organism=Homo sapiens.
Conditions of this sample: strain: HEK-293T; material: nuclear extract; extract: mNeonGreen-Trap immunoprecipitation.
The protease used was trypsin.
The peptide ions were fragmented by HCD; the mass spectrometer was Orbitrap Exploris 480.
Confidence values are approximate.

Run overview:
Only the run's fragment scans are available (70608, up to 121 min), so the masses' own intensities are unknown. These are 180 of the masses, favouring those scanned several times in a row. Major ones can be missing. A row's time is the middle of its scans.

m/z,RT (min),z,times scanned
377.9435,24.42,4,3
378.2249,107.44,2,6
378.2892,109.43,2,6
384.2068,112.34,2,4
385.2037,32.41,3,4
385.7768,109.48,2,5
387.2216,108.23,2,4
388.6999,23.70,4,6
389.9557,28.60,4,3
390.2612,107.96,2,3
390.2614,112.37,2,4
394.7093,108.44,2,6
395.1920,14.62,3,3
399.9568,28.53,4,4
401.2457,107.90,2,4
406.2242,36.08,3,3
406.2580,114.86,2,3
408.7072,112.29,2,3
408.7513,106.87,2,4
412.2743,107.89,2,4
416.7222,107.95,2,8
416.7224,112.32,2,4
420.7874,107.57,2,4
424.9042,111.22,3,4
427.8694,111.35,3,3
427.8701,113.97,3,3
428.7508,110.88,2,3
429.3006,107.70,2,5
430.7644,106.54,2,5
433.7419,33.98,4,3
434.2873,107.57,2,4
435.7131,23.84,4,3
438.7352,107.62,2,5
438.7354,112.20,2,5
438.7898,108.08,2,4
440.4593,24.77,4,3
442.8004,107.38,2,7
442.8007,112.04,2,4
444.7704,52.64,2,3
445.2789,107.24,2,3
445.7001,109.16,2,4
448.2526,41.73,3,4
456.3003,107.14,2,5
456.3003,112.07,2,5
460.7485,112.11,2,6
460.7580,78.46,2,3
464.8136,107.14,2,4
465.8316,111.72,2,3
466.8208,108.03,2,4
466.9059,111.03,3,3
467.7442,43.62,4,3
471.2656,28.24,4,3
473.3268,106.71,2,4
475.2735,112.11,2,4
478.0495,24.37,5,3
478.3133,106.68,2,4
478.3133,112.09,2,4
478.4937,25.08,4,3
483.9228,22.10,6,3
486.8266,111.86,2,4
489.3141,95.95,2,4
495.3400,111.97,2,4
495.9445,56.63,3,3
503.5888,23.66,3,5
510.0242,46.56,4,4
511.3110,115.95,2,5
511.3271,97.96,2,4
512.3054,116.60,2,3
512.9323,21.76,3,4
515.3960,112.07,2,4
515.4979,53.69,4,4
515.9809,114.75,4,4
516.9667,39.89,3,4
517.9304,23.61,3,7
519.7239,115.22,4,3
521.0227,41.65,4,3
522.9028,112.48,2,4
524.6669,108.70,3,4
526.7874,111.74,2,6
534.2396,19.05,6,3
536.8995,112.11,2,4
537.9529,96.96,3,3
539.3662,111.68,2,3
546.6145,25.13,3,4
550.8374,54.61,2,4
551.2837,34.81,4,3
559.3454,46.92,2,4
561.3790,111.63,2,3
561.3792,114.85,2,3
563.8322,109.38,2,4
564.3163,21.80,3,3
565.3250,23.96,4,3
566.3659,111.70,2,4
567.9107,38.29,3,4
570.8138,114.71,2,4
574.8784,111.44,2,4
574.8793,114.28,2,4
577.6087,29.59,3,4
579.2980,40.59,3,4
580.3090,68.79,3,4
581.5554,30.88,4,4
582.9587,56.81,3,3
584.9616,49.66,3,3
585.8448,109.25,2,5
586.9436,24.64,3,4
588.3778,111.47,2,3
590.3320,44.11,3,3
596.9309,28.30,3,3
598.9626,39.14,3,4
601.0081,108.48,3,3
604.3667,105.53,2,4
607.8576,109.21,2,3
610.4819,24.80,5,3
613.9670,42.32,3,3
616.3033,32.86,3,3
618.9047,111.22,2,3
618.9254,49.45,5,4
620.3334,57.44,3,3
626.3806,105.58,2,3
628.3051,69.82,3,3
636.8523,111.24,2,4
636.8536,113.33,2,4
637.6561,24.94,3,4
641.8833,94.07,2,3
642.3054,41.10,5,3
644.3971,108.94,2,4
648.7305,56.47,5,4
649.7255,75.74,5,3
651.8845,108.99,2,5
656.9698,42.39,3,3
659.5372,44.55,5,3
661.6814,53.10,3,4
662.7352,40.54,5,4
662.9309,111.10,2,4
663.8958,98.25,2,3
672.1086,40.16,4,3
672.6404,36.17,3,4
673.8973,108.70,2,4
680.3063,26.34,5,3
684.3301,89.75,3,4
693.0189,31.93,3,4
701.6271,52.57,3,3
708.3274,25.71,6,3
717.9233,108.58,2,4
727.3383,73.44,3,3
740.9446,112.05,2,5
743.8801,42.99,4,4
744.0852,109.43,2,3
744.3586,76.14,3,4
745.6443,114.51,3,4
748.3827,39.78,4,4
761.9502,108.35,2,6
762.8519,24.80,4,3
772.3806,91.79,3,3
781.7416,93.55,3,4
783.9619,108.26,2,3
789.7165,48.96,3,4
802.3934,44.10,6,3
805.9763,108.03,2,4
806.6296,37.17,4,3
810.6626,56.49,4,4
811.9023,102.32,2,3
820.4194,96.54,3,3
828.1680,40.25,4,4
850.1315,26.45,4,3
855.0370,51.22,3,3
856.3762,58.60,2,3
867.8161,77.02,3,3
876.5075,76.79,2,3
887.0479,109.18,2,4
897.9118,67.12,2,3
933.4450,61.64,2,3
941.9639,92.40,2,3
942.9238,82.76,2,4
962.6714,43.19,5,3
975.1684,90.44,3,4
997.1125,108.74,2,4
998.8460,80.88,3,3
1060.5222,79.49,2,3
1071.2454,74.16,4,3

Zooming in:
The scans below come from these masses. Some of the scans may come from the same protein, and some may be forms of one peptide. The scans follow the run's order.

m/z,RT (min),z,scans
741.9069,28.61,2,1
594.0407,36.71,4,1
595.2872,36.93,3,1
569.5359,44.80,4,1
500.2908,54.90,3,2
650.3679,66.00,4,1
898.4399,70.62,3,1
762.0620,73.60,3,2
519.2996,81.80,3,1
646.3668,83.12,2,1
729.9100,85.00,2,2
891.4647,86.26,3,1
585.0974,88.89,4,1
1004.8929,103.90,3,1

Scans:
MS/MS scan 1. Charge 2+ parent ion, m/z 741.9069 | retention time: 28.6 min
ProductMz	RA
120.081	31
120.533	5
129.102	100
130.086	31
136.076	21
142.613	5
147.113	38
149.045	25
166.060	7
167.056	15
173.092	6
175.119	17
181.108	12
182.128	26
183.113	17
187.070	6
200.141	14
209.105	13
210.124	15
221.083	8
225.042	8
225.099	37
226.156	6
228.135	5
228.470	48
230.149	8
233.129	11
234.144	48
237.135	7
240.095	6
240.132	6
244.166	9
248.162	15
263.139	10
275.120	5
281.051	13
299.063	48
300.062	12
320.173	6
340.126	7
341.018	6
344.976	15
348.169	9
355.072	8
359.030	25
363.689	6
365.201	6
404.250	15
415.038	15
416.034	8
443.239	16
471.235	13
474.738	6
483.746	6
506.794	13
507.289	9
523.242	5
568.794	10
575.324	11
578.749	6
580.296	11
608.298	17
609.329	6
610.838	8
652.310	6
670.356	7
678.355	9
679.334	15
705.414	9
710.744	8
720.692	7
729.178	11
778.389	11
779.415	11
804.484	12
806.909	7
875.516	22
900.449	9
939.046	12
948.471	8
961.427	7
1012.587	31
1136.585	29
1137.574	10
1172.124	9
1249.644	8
Best candidate: VYAHHAVSTLGISK
Posterior probability: 99%
Marked peaks:
129.102: y1-H2O
130.086: y1-NH3
136.076: immonium Y
147.113: y1
234.144: y2
263.139: b2
404.250: y4
443.239: a4
471.235: b4
474.738: b9-H2O²⁺
483.746: b9²⁺
506.794: y10²⁺
568.794: b11²⁺
575.324: y11²⁺
580.296: a5
608.298: b5
610.838: y12²⁺
679.334: b6
705.414: y7
778.389: b7
804.484: y8
875.516: y9
948.471: b9-H2O
1012.587: y10
1136.585: b11

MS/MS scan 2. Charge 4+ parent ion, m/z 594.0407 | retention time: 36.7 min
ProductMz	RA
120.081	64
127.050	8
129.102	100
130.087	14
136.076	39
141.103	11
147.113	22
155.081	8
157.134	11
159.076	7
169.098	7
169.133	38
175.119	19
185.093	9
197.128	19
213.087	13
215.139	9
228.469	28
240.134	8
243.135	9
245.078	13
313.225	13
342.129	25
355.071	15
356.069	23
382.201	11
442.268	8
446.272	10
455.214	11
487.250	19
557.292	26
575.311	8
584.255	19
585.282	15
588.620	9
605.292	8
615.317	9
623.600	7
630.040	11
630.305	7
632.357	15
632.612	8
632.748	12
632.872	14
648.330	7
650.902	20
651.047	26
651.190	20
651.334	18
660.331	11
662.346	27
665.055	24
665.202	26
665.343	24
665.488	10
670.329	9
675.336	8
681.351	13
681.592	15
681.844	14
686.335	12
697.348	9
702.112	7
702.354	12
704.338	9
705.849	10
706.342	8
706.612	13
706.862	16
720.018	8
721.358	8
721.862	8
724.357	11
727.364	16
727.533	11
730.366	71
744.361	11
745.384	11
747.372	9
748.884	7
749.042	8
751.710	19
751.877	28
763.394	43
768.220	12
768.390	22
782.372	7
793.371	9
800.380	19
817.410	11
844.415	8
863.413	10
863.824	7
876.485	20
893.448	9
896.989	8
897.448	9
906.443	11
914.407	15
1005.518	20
Best candidate: KAIEDEGGNPDEIEITSEGNKK
Posterior probability: 99%
Marked peaks:
129.102: y1-H2O
130.087: y1-NH3
147.113: y1
313.225: b3
342.129: internal PDE
382.201: y7²⁺
442.268: b4
446.272: y4
455.214: internal PDEI
487.250: y13³⁺
557.292: b5
575.311: y5
584.255: internal PDEIE
615.317: y11-H2O²⁺
662.346: y6
681.844: y12²⁺
686.335: b6
721.358: y13-H2O²⁺
721.862: y13-NH3²⁺
730.366: y13²⁺
745.384: y7-H2O
763.394: y7
782.372: b8-H2O
800.380: b8
844.415: y16²⁺
876.485: y8
914.407: b9
1005.518: y9

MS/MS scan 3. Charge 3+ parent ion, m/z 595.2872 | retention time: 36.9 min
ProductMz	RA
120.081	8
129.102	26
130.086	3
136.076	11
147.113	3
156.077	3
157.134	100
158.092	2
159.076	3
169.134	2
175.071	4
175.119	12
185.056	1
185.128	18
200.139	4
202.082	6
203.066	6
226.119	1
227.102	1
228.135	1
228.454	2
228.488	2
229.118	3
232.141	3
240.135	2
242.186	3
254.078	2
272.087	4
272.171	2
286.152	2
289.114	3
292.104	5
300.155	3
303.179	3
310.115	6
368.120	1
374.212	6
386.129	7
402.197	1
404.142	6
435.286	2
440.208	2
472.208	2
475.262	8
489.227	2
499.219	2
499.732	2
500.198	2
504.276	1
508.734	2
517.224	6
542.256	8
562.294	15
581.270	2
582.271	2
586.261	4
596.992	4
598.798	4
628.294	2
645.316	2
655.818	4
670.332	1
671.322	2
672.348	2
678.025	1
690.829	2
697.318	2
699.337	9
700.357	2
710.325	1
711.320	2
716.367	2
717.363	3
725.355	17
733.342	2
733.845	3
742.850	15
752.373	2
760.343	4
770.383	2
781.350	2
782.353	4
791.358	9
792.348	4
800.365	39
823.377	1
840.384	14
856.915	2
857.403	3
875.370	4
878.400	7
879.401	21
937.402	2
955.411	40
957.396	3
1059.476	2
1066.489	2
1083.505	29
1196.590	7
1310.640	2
Best candidate: AIDSSNLKDDYSTAQR
Posterior probability: 99%
Marked peaks:
136.076: immonium Y
157.134: a2
158.092: y1-NH3
175.071: internal SS
175.119: y1
185.056: internal DS-H2O
185.128: b2
200.139: internal NL-CO
202.082: internal SN
203.066: internal DS
228.135: internal NL
229.118: internal ID
242.186: internal LK
286.152: y2-NH3
289.114: internal SSN
300.155: b3
303.179: y2
374.212: y3
402.197: internal SSNL
404.142: internal DSSN
475.262: y4
542.256: y9²⁺
562.294: y5
598.798: y10²⁺
655.818: y11²⁺
690.829: y12-NH3²⁺
699.337: y12²⁺
725.355: y6
733.845: y13-H2O²⁺
742.850: y13²⁺
791.358: y14-H2O²⁺
800.365: y14²⁺
840.384: y7
937.402: y8-H2O
955.411: y8
1066.489: y9-NH3
1083.505: y9
1196.590: y10
1310.640: y11

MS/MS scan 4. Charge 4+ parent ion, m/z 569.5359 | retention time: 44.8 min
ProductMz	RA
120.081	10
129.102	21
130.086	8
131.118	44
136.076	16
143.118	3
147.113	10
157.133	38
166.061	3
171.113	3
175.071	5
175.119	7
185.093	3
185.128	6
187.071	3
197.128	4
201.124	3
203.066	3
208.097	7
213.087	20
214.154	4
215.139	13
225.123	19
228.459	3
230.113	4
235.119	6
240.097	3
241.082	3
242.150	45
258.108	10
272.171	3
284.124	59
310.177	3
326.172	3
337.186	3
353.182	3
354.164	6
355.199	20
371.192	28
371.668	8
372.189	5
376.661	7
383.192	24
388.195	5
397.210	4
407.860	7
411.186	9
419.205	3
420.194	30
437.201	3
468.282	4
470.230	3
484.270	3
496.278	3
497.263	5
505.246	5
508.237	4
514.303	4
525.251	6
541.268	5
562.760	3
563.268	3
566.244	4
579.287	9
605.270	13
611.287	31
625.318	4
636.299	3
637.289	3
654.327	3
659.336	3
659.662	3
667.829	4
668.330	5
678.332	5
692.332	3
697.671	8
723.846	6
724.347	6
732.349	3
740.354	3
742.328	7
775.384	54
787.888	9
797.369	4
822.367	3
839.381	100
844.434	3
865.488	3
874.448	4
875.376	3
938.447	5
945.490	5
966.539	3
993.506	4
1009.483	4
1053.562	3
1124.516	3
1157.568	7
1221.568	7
Relative to scan 3, this peptide measures about 491.27 Da heavier. The peaks in common include scan 3's b2. Shifted by that mass, divided by the ion's charge: scan 3's y3 to 865.488 (y7 here), y4 to 966.539 (y8 here), y5 to 1053.562 (y9 here), y9²⁺ to 787.888 (y13²⁺ here), y10²⁺ to 844.434 (y14²⁺ here).
Best candidate: AIDSSNLKDDYSTAQRVTYK
Posterior probability: 90%
Marked peaks:
129.102: y1-H2O
130.086: y1-NH3
136.076: immonium Y
147.113: y1
157.133: a2
185.128: b2
310.177: y2
659.336: y17³⁺
697.671: y18³⁺
723.846: y12²⁺
724.347: y12²⁺ iso1
787.888: y13²⁺
844.434: y14²⁺
865.488: y7
966.539: y8
1053.562: y9
Probable second peptide in the scan: LQELPDAVPHGEM(ox)PR, charge 3, m/z 568.95; its peaks: y1 175.119, b2 242.150, y2 272.171, b3 371.192, y3 419.205, y5 605.270, y6 742.328, y7 839.381, y8 938.447, y9 1009.483, y10 1124.516, y11 1221.568

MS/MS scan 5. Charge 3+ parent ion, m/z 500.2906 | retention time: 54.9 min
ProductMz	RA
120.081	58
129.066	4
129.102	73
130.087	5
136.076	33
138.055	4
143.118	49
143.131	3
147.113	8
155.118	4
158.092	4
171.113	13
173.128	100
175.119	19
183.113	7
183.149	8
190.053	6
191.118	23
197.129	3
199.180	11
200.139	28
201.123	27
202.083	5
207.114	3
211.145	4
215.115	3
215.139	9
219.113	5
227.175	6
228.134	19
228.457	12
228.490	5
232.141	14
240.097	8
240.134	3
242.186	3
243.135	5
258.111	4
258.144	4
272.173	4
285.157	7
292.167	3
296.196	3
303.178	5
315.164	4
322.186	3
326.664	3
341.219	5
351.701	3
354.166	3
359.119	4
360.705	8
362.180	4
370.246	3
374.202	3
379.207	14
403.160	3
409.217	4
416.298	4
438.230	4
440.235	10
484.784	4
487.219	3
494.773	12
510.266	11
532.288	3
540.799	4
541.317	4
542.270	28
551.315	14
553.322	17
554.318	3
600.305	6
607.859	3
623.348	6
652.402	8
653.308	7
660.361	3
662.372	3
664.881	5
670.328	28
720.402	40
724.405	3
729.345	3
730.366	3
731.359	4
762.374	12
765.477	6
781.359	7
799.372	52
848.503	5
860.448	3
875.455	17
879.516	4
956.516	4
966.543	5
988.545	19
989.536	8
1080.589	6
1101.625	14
Best candidate: GLNIILISRNEEK
Posterior probability: 99%
Marked peaks:
129.102: y1-H2O
130.087: y1-NH3
143.118: a2
147.113: y1
171.113: b2
258.144: y2-H2O
285.157: b3
438.230: y7²⁺
494.773: y8²⁺
551.315: y9²⁺
607.859: y10²⁺
664.881: y11²⁺
762.374: y6
875.455: y7
988.545: y8
1101.625: y9
Probable second peptide in the scan: YKDGTELELKENDIKPLTSFR, charge 5, m/z 500.07; its peaks: y1 175.119, b2 292.167, y2 322.186, y3 409.217, y4 510.266, y5 623.348, y6 720.402, y7 848.503

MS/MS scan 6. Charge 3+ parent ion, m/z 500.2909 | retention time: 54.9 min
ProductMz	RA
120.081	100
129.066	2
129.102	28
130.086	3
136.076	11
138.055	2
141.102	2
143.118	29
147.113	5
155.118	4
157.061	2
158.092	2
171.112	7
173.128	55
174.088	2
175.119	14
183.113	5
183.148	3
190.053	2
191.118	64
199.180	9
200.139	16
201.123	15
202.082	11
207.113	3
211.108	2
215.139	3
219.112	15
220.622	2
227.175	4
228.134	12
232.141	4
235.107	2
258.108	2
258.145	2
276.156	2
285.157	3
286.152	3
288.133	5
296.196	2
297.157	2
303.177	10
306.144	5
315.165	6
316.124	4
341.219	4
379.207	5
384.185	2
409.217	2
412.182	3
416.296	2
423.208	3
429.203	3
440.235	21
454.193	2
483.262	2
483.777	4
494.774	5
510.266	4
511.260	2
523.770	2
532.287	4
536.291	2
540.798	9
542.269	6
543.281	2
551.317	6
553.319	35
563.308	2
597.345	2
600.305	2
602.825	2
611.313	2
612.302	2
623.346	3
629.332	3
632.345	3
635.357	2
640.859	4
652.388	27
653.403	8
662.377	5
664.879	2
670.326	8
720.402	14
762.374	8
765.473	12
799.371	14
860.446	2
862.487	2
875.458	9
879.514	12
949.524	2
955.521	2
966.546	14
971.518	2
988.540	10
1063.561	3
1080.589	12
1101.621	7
The same precursor as scan 5 and at about the same time. Shared peaks include scan 5's y1, y6, y7, y8, y8²⁺, y9, y9²⁺ and y11²⁺.
Best candidate: GLNIILISRNEEK
Posterior probability: 90%
Marked peaks:
129.102: y1-H2O
130.086: y1-NH3
143.118: a2
147.113: y1
171.112: b2
258.145: y2-H2O
276.156: y2
285.157: b3
494.774: y8²⁺
551.317: y9²⁺
664.879: y11²⁺
762.374: y6
875.458: y7
971.518: y8-NH3
988.540: y8
1101.621: y9
Probable second peptide in the scan: YKDGTELELKENDIKPLTSFR, charge 5, m/z 500.07; its peaks: y1 175.119, y3 409.217, y4 510.266, y5 623.346, y6 720.402

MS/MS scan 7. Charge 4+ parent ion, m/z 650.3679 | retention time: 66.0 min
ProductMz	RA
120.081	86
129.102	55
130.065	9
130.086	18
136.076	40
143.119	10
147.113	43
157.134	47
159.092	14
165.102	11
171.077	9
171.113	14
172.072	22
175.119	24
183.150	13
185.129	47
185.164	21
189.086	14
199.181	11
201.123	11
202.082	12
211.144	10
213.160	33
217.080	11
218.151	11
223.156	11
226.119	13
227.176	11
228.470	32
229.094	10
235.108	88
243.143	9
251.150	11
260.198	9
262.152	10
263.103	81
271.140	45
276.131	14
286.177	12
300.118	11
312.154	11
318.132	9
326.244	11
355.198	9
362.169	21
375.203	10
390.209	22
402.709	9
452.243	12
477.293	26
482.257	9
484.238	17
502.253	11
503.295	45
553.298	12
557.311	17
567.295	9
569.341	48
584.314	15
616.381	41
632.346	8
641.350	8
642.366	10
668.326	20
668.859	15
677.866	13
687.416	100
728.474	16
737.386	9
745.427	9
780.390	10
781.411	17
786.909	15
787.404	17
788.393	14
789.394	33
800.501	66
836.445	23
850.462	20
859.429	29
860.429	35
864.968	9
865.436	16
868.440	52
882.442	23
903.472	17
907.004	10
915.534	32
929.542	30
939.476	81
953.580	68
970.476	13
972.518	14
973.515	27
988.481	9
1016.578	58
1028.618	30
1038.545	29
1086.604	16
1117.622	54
Best candidate: GPLRADHGVPLPGSPPPTVALPLPSR
Posterior probability: 90%
Marked peaks:
175.119: y1
262.152: y2
402.709: b8²⁺
452.243: b9²⁺
477.293: y9²⁺
557.311: b11²⁺
569.341: y5
668.859: b14-H2O²⁺
677.866: b14²⁺
864.968: b18-H2O²⁺
903.472: b9
953.580: y9
Probable second peptide in the scan: DFVASIDATYAK, charge 2, m/z 650.83; its peaks: y1 147.113, y2 218.151, b2 263.103, b3 362.169, y5 553.298, y6 668.326, y7 781.411, y8 868.440, y9 939.476, y10 1038.545

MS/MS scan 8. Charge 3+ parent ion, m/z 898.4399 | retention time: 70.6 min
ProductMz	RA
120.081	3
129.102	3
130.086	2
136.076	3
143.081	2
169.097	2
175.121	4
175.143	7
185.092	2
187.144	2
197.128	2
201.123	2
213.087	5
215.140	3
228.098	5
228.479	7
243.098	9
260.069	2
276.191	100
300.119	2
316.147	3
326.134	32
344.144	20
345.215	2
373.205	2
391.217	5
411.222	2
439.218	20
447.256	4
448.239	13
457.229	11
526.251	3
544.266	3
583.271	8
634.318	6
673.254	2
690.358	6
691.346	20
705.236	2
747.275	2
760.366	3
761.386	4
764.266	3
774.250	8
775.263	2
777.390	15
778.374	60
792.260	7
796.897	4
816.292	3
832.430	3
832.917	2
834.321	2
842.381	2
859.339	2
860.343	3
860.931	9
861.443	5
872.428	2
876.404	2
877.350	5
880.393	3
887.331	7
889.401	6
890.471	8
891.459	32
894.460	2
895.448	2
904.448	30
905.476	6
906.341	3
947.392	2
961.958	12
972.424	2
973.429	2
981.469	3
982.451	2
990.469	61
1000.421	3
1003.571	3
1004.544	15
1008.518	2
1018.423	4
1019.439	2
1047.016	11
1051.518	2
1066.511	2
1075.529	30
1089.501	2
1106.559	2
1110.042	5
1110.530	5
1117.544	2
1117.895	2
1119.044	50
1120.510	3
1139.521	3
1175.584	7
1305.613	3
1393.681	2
Best candidate: (ac)-AETLSGLGDSGAAGAAALSSASSETGTRR
Posterior probability: 99%
Marked peaks:
143.081: internal AA
175.121: y1
187.144: internal TL-CO
197.128: internal TL-H2O
201.123: internal LS
215.140: internal TL
243.098: b2
316.147: a3
326.134: b3-H2O
344.144: b3
439.218: b4-H2O
457.229: b4
526.251: y10²⁺
544.266: b5
583.271: b6-H2O
761.386: y16²⁺
796.897: y17²⁺
832.430: y18²⁺
860.931: y19²⁺
876.404: y8-NH3
895.448: y20-H2O²⁺
904.448: y20²⁺
961.958: y21²⁺
973.429: b10
981.469: y22-H2O²⁺
990.469: y22²⁺
1047.016: y23²⁺
1051.518: y10
1066.511: y24-H2O²⁺
1075.529: y24²⁺
1110.042: y25-H2O²⁺
1110.530: y25-NH3²⁺
1119.044: y25²⁺
1175.584: y26²⁺
1305.613: y13-NH3
1393.681: y14

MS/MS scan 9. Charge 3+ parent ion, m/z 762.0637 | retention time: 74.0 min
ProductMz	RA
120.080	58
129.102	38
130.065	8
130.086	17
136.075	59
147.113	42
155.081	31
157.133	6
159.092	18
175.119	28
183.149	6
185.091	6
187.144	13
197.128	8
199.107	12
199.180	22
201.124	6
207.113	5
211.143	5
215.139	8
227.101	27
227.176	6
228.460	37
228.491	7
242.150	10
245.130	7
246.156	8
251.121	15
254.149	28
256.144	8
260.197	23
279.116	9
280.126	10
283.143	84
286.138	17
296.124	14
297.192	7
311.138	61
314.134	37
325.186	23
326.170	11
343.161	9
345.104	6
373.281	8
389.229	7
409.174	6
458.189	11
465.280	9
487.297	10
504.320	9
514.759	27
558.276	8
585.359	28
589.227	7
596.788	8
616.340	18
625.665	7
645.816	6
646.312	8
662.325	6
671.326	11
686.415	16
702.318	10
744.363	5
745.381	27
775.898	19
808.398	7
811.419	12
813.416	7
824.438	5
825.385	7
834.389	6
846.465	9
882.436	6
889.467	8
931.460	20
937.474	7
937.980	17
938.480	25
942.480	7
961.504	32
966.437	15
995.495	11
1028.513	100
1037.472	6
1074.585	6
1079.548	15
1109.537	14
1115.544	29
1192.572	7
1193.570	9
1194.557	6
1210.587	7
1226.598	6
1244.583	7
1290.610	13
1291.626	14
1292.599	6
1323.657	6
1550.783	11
Best candidate: unidentified

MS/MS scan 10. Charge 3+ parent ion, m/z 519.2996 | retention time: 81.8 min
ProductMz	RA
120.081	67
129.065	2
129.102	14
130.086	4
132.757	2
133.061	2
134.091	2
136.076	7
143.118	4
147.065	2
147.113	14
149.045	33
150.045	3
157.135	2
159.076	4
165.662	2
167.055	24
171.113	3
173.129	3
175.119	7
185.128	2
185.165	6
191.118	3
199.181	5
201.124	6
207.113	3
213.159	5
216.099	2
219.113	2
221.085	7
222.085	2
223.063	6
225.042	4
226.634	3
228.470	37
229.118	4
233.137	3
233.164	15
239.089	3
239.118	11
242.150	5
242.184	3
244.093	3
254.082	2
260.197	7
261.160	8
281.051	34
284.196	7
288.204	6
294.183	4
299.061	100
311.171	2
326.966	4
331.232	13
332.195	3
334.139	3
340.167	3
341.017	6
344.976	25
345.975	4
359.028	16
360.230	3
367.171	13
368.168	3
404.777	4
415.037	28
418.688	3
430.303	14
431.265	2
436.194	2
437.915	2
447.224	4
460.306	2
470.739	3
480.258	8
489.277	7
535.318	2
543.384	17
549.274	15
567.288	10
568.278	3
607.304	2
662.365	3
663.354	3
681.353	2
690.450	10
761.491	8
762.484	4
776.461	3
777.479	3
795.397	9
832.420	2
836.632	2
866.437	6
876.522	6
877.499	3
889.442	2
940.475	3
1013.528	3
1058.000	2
Best candidate: THQLSLDAFLVALK
Posterior probability: 99%
Marked peaks:
120.081: immonium F
129.102: y1-H2O
130.086: y1-NH3
147.113: y1
239.118: b2
242.184: y2-H2O
260.197: y2
284.196: internal LVA
331.232: y3
332.195: internal AFL
334.139: internal DAF
360.230: internal FLV
367.171: b3
430.303: y4
431.265: internal AFLV
447.224: internal LDAF
480.258: b4
543.384: y5
549.274: b5-H2O
567.288: b5
662.365: b6-H2O
663.354: b6-NH3
690.450: y6
761.491: y7
795.397: b7
866.437: b8
876.522: y8

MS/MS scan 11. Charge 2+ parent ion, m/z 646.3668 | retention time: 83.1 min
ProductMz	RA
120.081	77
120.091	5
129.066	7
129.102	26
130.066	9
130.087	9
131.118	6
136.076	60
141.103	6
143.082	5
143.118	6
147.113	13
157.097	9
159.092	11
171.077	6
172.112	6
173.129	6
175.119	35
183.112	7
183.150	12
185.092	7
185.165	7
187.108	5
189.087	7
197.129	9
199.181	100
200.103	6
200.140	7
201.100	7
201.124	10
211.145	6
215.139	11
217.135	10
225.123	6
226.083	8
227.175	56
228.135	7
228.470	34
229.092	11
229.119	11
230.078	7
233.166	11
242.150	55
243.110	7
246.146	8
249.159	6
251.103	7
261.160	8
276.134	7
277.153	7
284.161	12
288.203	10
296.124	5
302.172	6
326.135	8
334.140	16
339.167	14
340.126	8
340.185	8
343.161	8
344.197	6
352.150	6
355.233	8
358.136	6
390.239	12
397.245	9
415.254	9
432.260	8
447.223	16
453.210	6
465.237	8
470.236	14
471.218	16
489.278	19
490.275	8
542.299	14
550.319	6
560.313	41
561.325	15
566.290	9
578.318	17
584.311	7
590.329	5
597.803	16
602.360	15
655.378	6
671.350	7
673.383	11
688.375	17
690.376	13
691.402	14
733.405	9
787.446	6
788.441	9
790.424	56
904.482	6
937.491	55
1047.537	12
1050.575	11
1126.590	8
Best candidate: AGLLFGMGLSGIR
Posterior probability: 90%
Marked peaks:
120.081: immonium F
129.066: b2
175.119: y1
242.150: b3
288.203: y2
355.233: b4
432.260: y4
602.360: y6
690.376: b7
733.405: y7
790.424: y8
937.491: y9
1050.575: y10

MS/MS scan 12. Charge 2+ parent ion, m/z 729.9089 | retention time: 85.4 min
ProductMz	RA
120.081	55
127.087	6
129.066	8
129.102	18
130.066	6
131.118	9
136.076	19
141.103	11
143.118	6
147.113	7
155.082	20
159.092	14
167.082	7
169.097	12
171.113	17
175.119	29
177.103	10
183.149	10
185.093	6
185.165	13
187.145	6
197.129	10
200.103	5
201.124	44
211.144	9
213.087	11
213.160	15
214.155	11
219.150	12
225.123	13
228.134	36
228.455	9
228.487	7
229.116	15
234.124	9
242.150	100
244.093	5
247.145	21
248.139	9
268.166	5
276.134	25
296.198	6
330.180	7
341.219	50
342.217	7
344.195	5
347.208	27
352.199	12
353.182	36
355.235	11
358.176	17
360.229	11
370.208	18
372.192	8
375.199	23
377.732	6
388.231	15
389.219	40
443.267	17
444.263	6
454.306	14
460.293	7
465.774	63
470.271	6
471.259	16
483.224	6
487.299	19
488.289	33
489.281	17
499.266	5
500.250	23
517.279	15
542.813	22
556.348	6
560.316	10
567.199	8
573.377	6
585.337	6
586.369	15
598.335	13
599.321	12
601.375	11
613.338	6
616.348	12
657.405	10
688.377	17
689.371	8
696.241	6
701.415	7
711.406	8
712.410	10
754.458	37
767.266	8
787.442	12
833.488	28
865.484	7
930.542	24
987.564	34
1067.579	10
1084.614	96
Best candidate: LGGFPGPPTLFSIR
Posterior probability: 99%
Marked peaks:
120.081: immonium F
143.118: a2
171.113: b2
175.119: y1
228.134: b3
347.208: a4
353.182: internal GPPT
375.199: b4
465.774: y8²⁺
542.813: y10²⁺
616.348: y11²⁺
833.488: y7
930.542: y8
987.564: y9
1067.579: y10-NH3
1084.614: y10

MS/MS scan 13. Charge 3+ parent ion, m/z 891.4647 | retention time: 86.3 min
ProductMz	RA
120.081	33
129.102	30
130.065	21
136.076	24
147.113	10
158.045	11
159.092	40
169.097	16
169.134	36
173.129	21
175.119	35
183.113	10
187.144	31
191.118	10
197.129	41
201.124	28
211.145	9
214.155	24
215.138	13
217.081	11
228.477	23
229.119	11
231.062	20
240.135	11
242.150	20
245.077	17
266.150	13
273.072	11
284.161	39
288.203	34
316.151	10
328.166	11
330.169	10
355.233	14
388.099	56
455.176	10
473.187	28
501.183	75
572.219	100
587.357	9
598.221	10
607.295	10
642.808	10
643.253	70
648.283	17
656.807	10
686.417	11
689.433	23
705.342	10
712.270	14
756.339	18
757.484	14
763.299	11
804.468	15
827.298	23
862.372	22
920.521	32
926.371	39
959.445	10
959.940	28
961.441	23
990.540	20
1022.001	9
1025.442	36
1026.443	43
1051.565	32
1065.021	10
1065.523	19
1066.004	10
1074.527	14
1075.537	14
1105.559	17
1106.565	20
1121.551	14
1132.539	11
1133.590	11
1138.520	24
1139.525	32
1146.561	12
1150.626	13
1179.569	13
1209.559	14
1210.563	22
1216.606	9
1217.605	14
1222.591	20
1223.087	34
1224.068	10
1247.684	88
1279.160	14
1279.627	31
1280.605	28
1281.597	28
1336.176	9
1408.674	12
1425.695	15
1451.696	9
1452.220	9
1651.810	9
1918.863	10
Best candidate: AFQAHKEENWALPVMYAVALDLR
Posterior probability: 90%
Marked peaks:
120.081: immonium F
136.076: immonium Y
159.092: immonium W
175.119: y1
191.118: a2
288.203: y2
587.357: y5
656.807: b11²⁺
686.417: y6
920.521: y8
1051.565: y9
1150.626: y10
1247.684: y11
1408.674: b12-NH3
1425.695: b12

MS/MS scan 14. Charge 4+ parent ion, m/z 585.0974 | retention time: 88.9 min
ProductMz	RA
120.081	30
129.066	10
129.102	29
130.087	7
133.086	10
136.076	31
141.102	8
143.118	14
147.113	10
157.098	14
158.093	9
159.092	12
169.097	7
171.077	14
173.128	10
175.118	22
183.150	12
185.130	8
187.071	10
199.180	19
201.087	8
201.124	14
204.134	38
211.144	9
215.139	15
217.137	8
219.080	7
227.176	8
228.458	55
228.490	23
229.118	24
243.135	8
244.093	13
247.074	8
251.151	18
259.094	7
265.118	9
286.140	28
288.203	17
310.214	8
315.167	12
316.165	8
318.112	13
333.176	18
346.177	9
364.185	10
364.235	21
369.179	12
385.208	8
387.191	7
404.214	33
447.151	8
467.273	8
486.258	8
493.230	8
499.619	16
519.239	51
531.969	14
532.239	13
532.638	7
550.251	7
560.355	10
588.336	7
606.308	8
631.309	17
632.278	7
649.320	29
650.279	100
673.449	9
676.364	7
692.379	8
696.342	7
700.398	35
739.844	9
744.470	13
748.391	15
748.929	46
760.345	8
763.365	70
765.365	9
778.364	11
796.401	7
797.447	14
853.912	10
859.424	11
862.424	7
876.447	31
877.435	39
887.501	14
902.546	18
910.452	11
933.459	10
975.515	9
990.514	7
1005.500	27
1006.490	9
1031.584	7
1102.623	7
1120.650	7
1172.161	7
Best candidate: LHIPVIAPPPSLAEPLKELFR
Posterior probability: 99%
Marked peaks:
120.081: immonium F
158.093: y1-NH3
175.118: y1
251.151: b2
364.235: b3
467.273: y12³⁺
499.619: y13³⁺
531.969: y14³⁺
560.355: b5
673.449: b6
700.398: y12²⁺
744.470: b7
748.929: y13²⁺
797.447: y14²⁺
902.546: y7
1031.584: y8
1102.623: y9
Probable second peptide in the scan: VGEVTYVELLMDAEGK, charge 3, m/z 584.96; its peaks: y1 147.113, b2 157.098, y2 204.134, b3 286.140, y3 333.176, b4 385.208, y4 404.214, b5 486.258, y5 519.239, b6 649.320, y6 650.279, b7 748.391, y7 763.365, y8 876.447, b9 990.514

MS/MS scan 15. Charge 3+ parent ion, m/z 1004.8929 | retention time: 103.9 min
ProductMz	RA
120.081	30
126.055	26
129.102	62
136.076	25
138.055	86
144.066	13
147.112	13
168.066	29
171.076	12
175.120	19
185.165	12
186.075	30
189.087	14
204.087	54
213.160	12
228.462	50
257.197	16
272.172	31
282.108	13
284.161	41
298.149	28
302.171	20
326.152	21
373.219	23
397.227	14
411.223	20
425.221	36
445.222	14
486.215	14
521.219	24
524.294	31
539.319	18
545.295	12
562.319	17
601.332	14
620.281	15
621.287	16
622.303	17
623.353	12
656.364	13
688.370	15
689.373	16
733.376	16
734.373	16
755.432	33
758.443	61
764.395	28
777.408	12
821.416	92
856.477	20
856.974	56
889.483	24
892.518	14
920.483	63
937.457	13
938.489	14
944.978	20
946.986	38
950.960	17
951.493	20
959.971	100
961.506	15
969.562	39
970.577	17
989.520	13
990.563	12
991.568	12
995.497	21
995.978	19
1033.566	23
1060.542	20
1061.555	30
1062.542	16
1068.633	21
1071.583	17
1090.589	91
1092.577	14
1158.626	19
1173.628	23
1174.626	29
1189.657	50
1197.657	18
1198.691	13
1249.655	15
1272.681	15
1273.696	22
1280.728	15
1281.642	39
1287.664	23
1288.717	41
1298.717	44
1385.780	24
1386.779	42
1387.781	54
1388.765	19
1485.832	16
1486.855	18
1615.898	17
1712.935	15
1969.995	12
Best candidate: not identified
Part of the spectrum fits: KEVVEAVTIVETPPMVVVGIVGYVETPR, charge 3, m/z 1004.22; its peaks: y1 175.120, y2 272.172, y3 373.219, y5 601.332, b6 656.364, b7 755.432, y6 764.395, y7 821.416, b8 856.477, y8 920.483, b9 969.562, y9 1033.566, b10 1068.633, y10 1090.589, y11 1189.657, y12 1288.717, b12 1298.717, y15 1615.898, y16 1712.935

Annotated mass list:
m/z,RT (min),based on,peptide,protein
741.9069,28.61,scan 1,VYAHHAVSTLGISK,HSDL1
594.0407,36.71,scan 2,KAIEDEGGNPDEIEITSEGNKK,SAFB
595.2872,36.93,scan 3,AIDSSNLKDDYSTAQR,PCID2
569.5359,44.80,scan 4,AIDSSNLKDDYSTAQRVTYK,PCID2
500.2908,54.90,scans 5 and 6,GLNIILISRNEEK,HSDL1
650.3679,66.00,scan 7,GPLRADHGVPLPGSPPPTVALPLPSR,USP21
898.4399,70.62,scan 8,(ac)-AETLSGLGDSGAAGAAALSSASSETGTRR,SAFB
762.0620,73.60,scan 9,not assigned,-
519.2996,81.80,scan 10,THQLSLDAFLVALK,PCID2
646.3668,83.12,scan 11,AGLLFGMGLSGIR,ANKRD11
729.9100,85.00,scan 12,LGGFPGPPTLFSIR,USP21
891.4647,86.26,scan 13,AFQAHKEENWALPVMYAVALDLR,PCID2
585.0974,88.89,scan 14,LHIPVIAPPPSLAEPLKELFR,ANKRD11
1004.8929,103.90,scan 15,not assigned,-

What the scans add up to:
- Scans 1, 5 and 6: 2 peptides of Inactive hydroxysteroid dehydrogenase-like protein 1 (HSDL1, Q3SXM5). These scans cover residues 91-103 and 274-287 of its 330 residues.
- Scans 2 and 8: 2 peptides of Scaffold attachment factor B1 (SAFB, Q15424). These scans cover residues 2-30 and 63-84 of its 915 residues.
- Scans 3, 4, 10 and 13: 4 peptides of PCI domain-containing protein 2 (PCID2, Q5JVF3). These scans cover residues 94-116, 194-213 and 335-348 of its 399 residues.
- Scans 7 and 12: 2 peptides of Ubiquitin carboxyl-terminal hydrolase 21 (USP21, Q9UK80). These scans cover residues 80-105 and 160-173 of its 565 residues.
- Scans 11 and 14: 2 peptides of Ankyrin repeat domain-containing protein 11 (ANKRD11, Q6UB99). These scans cover residues 94-106 and 2486-2506 of its 2663 residues.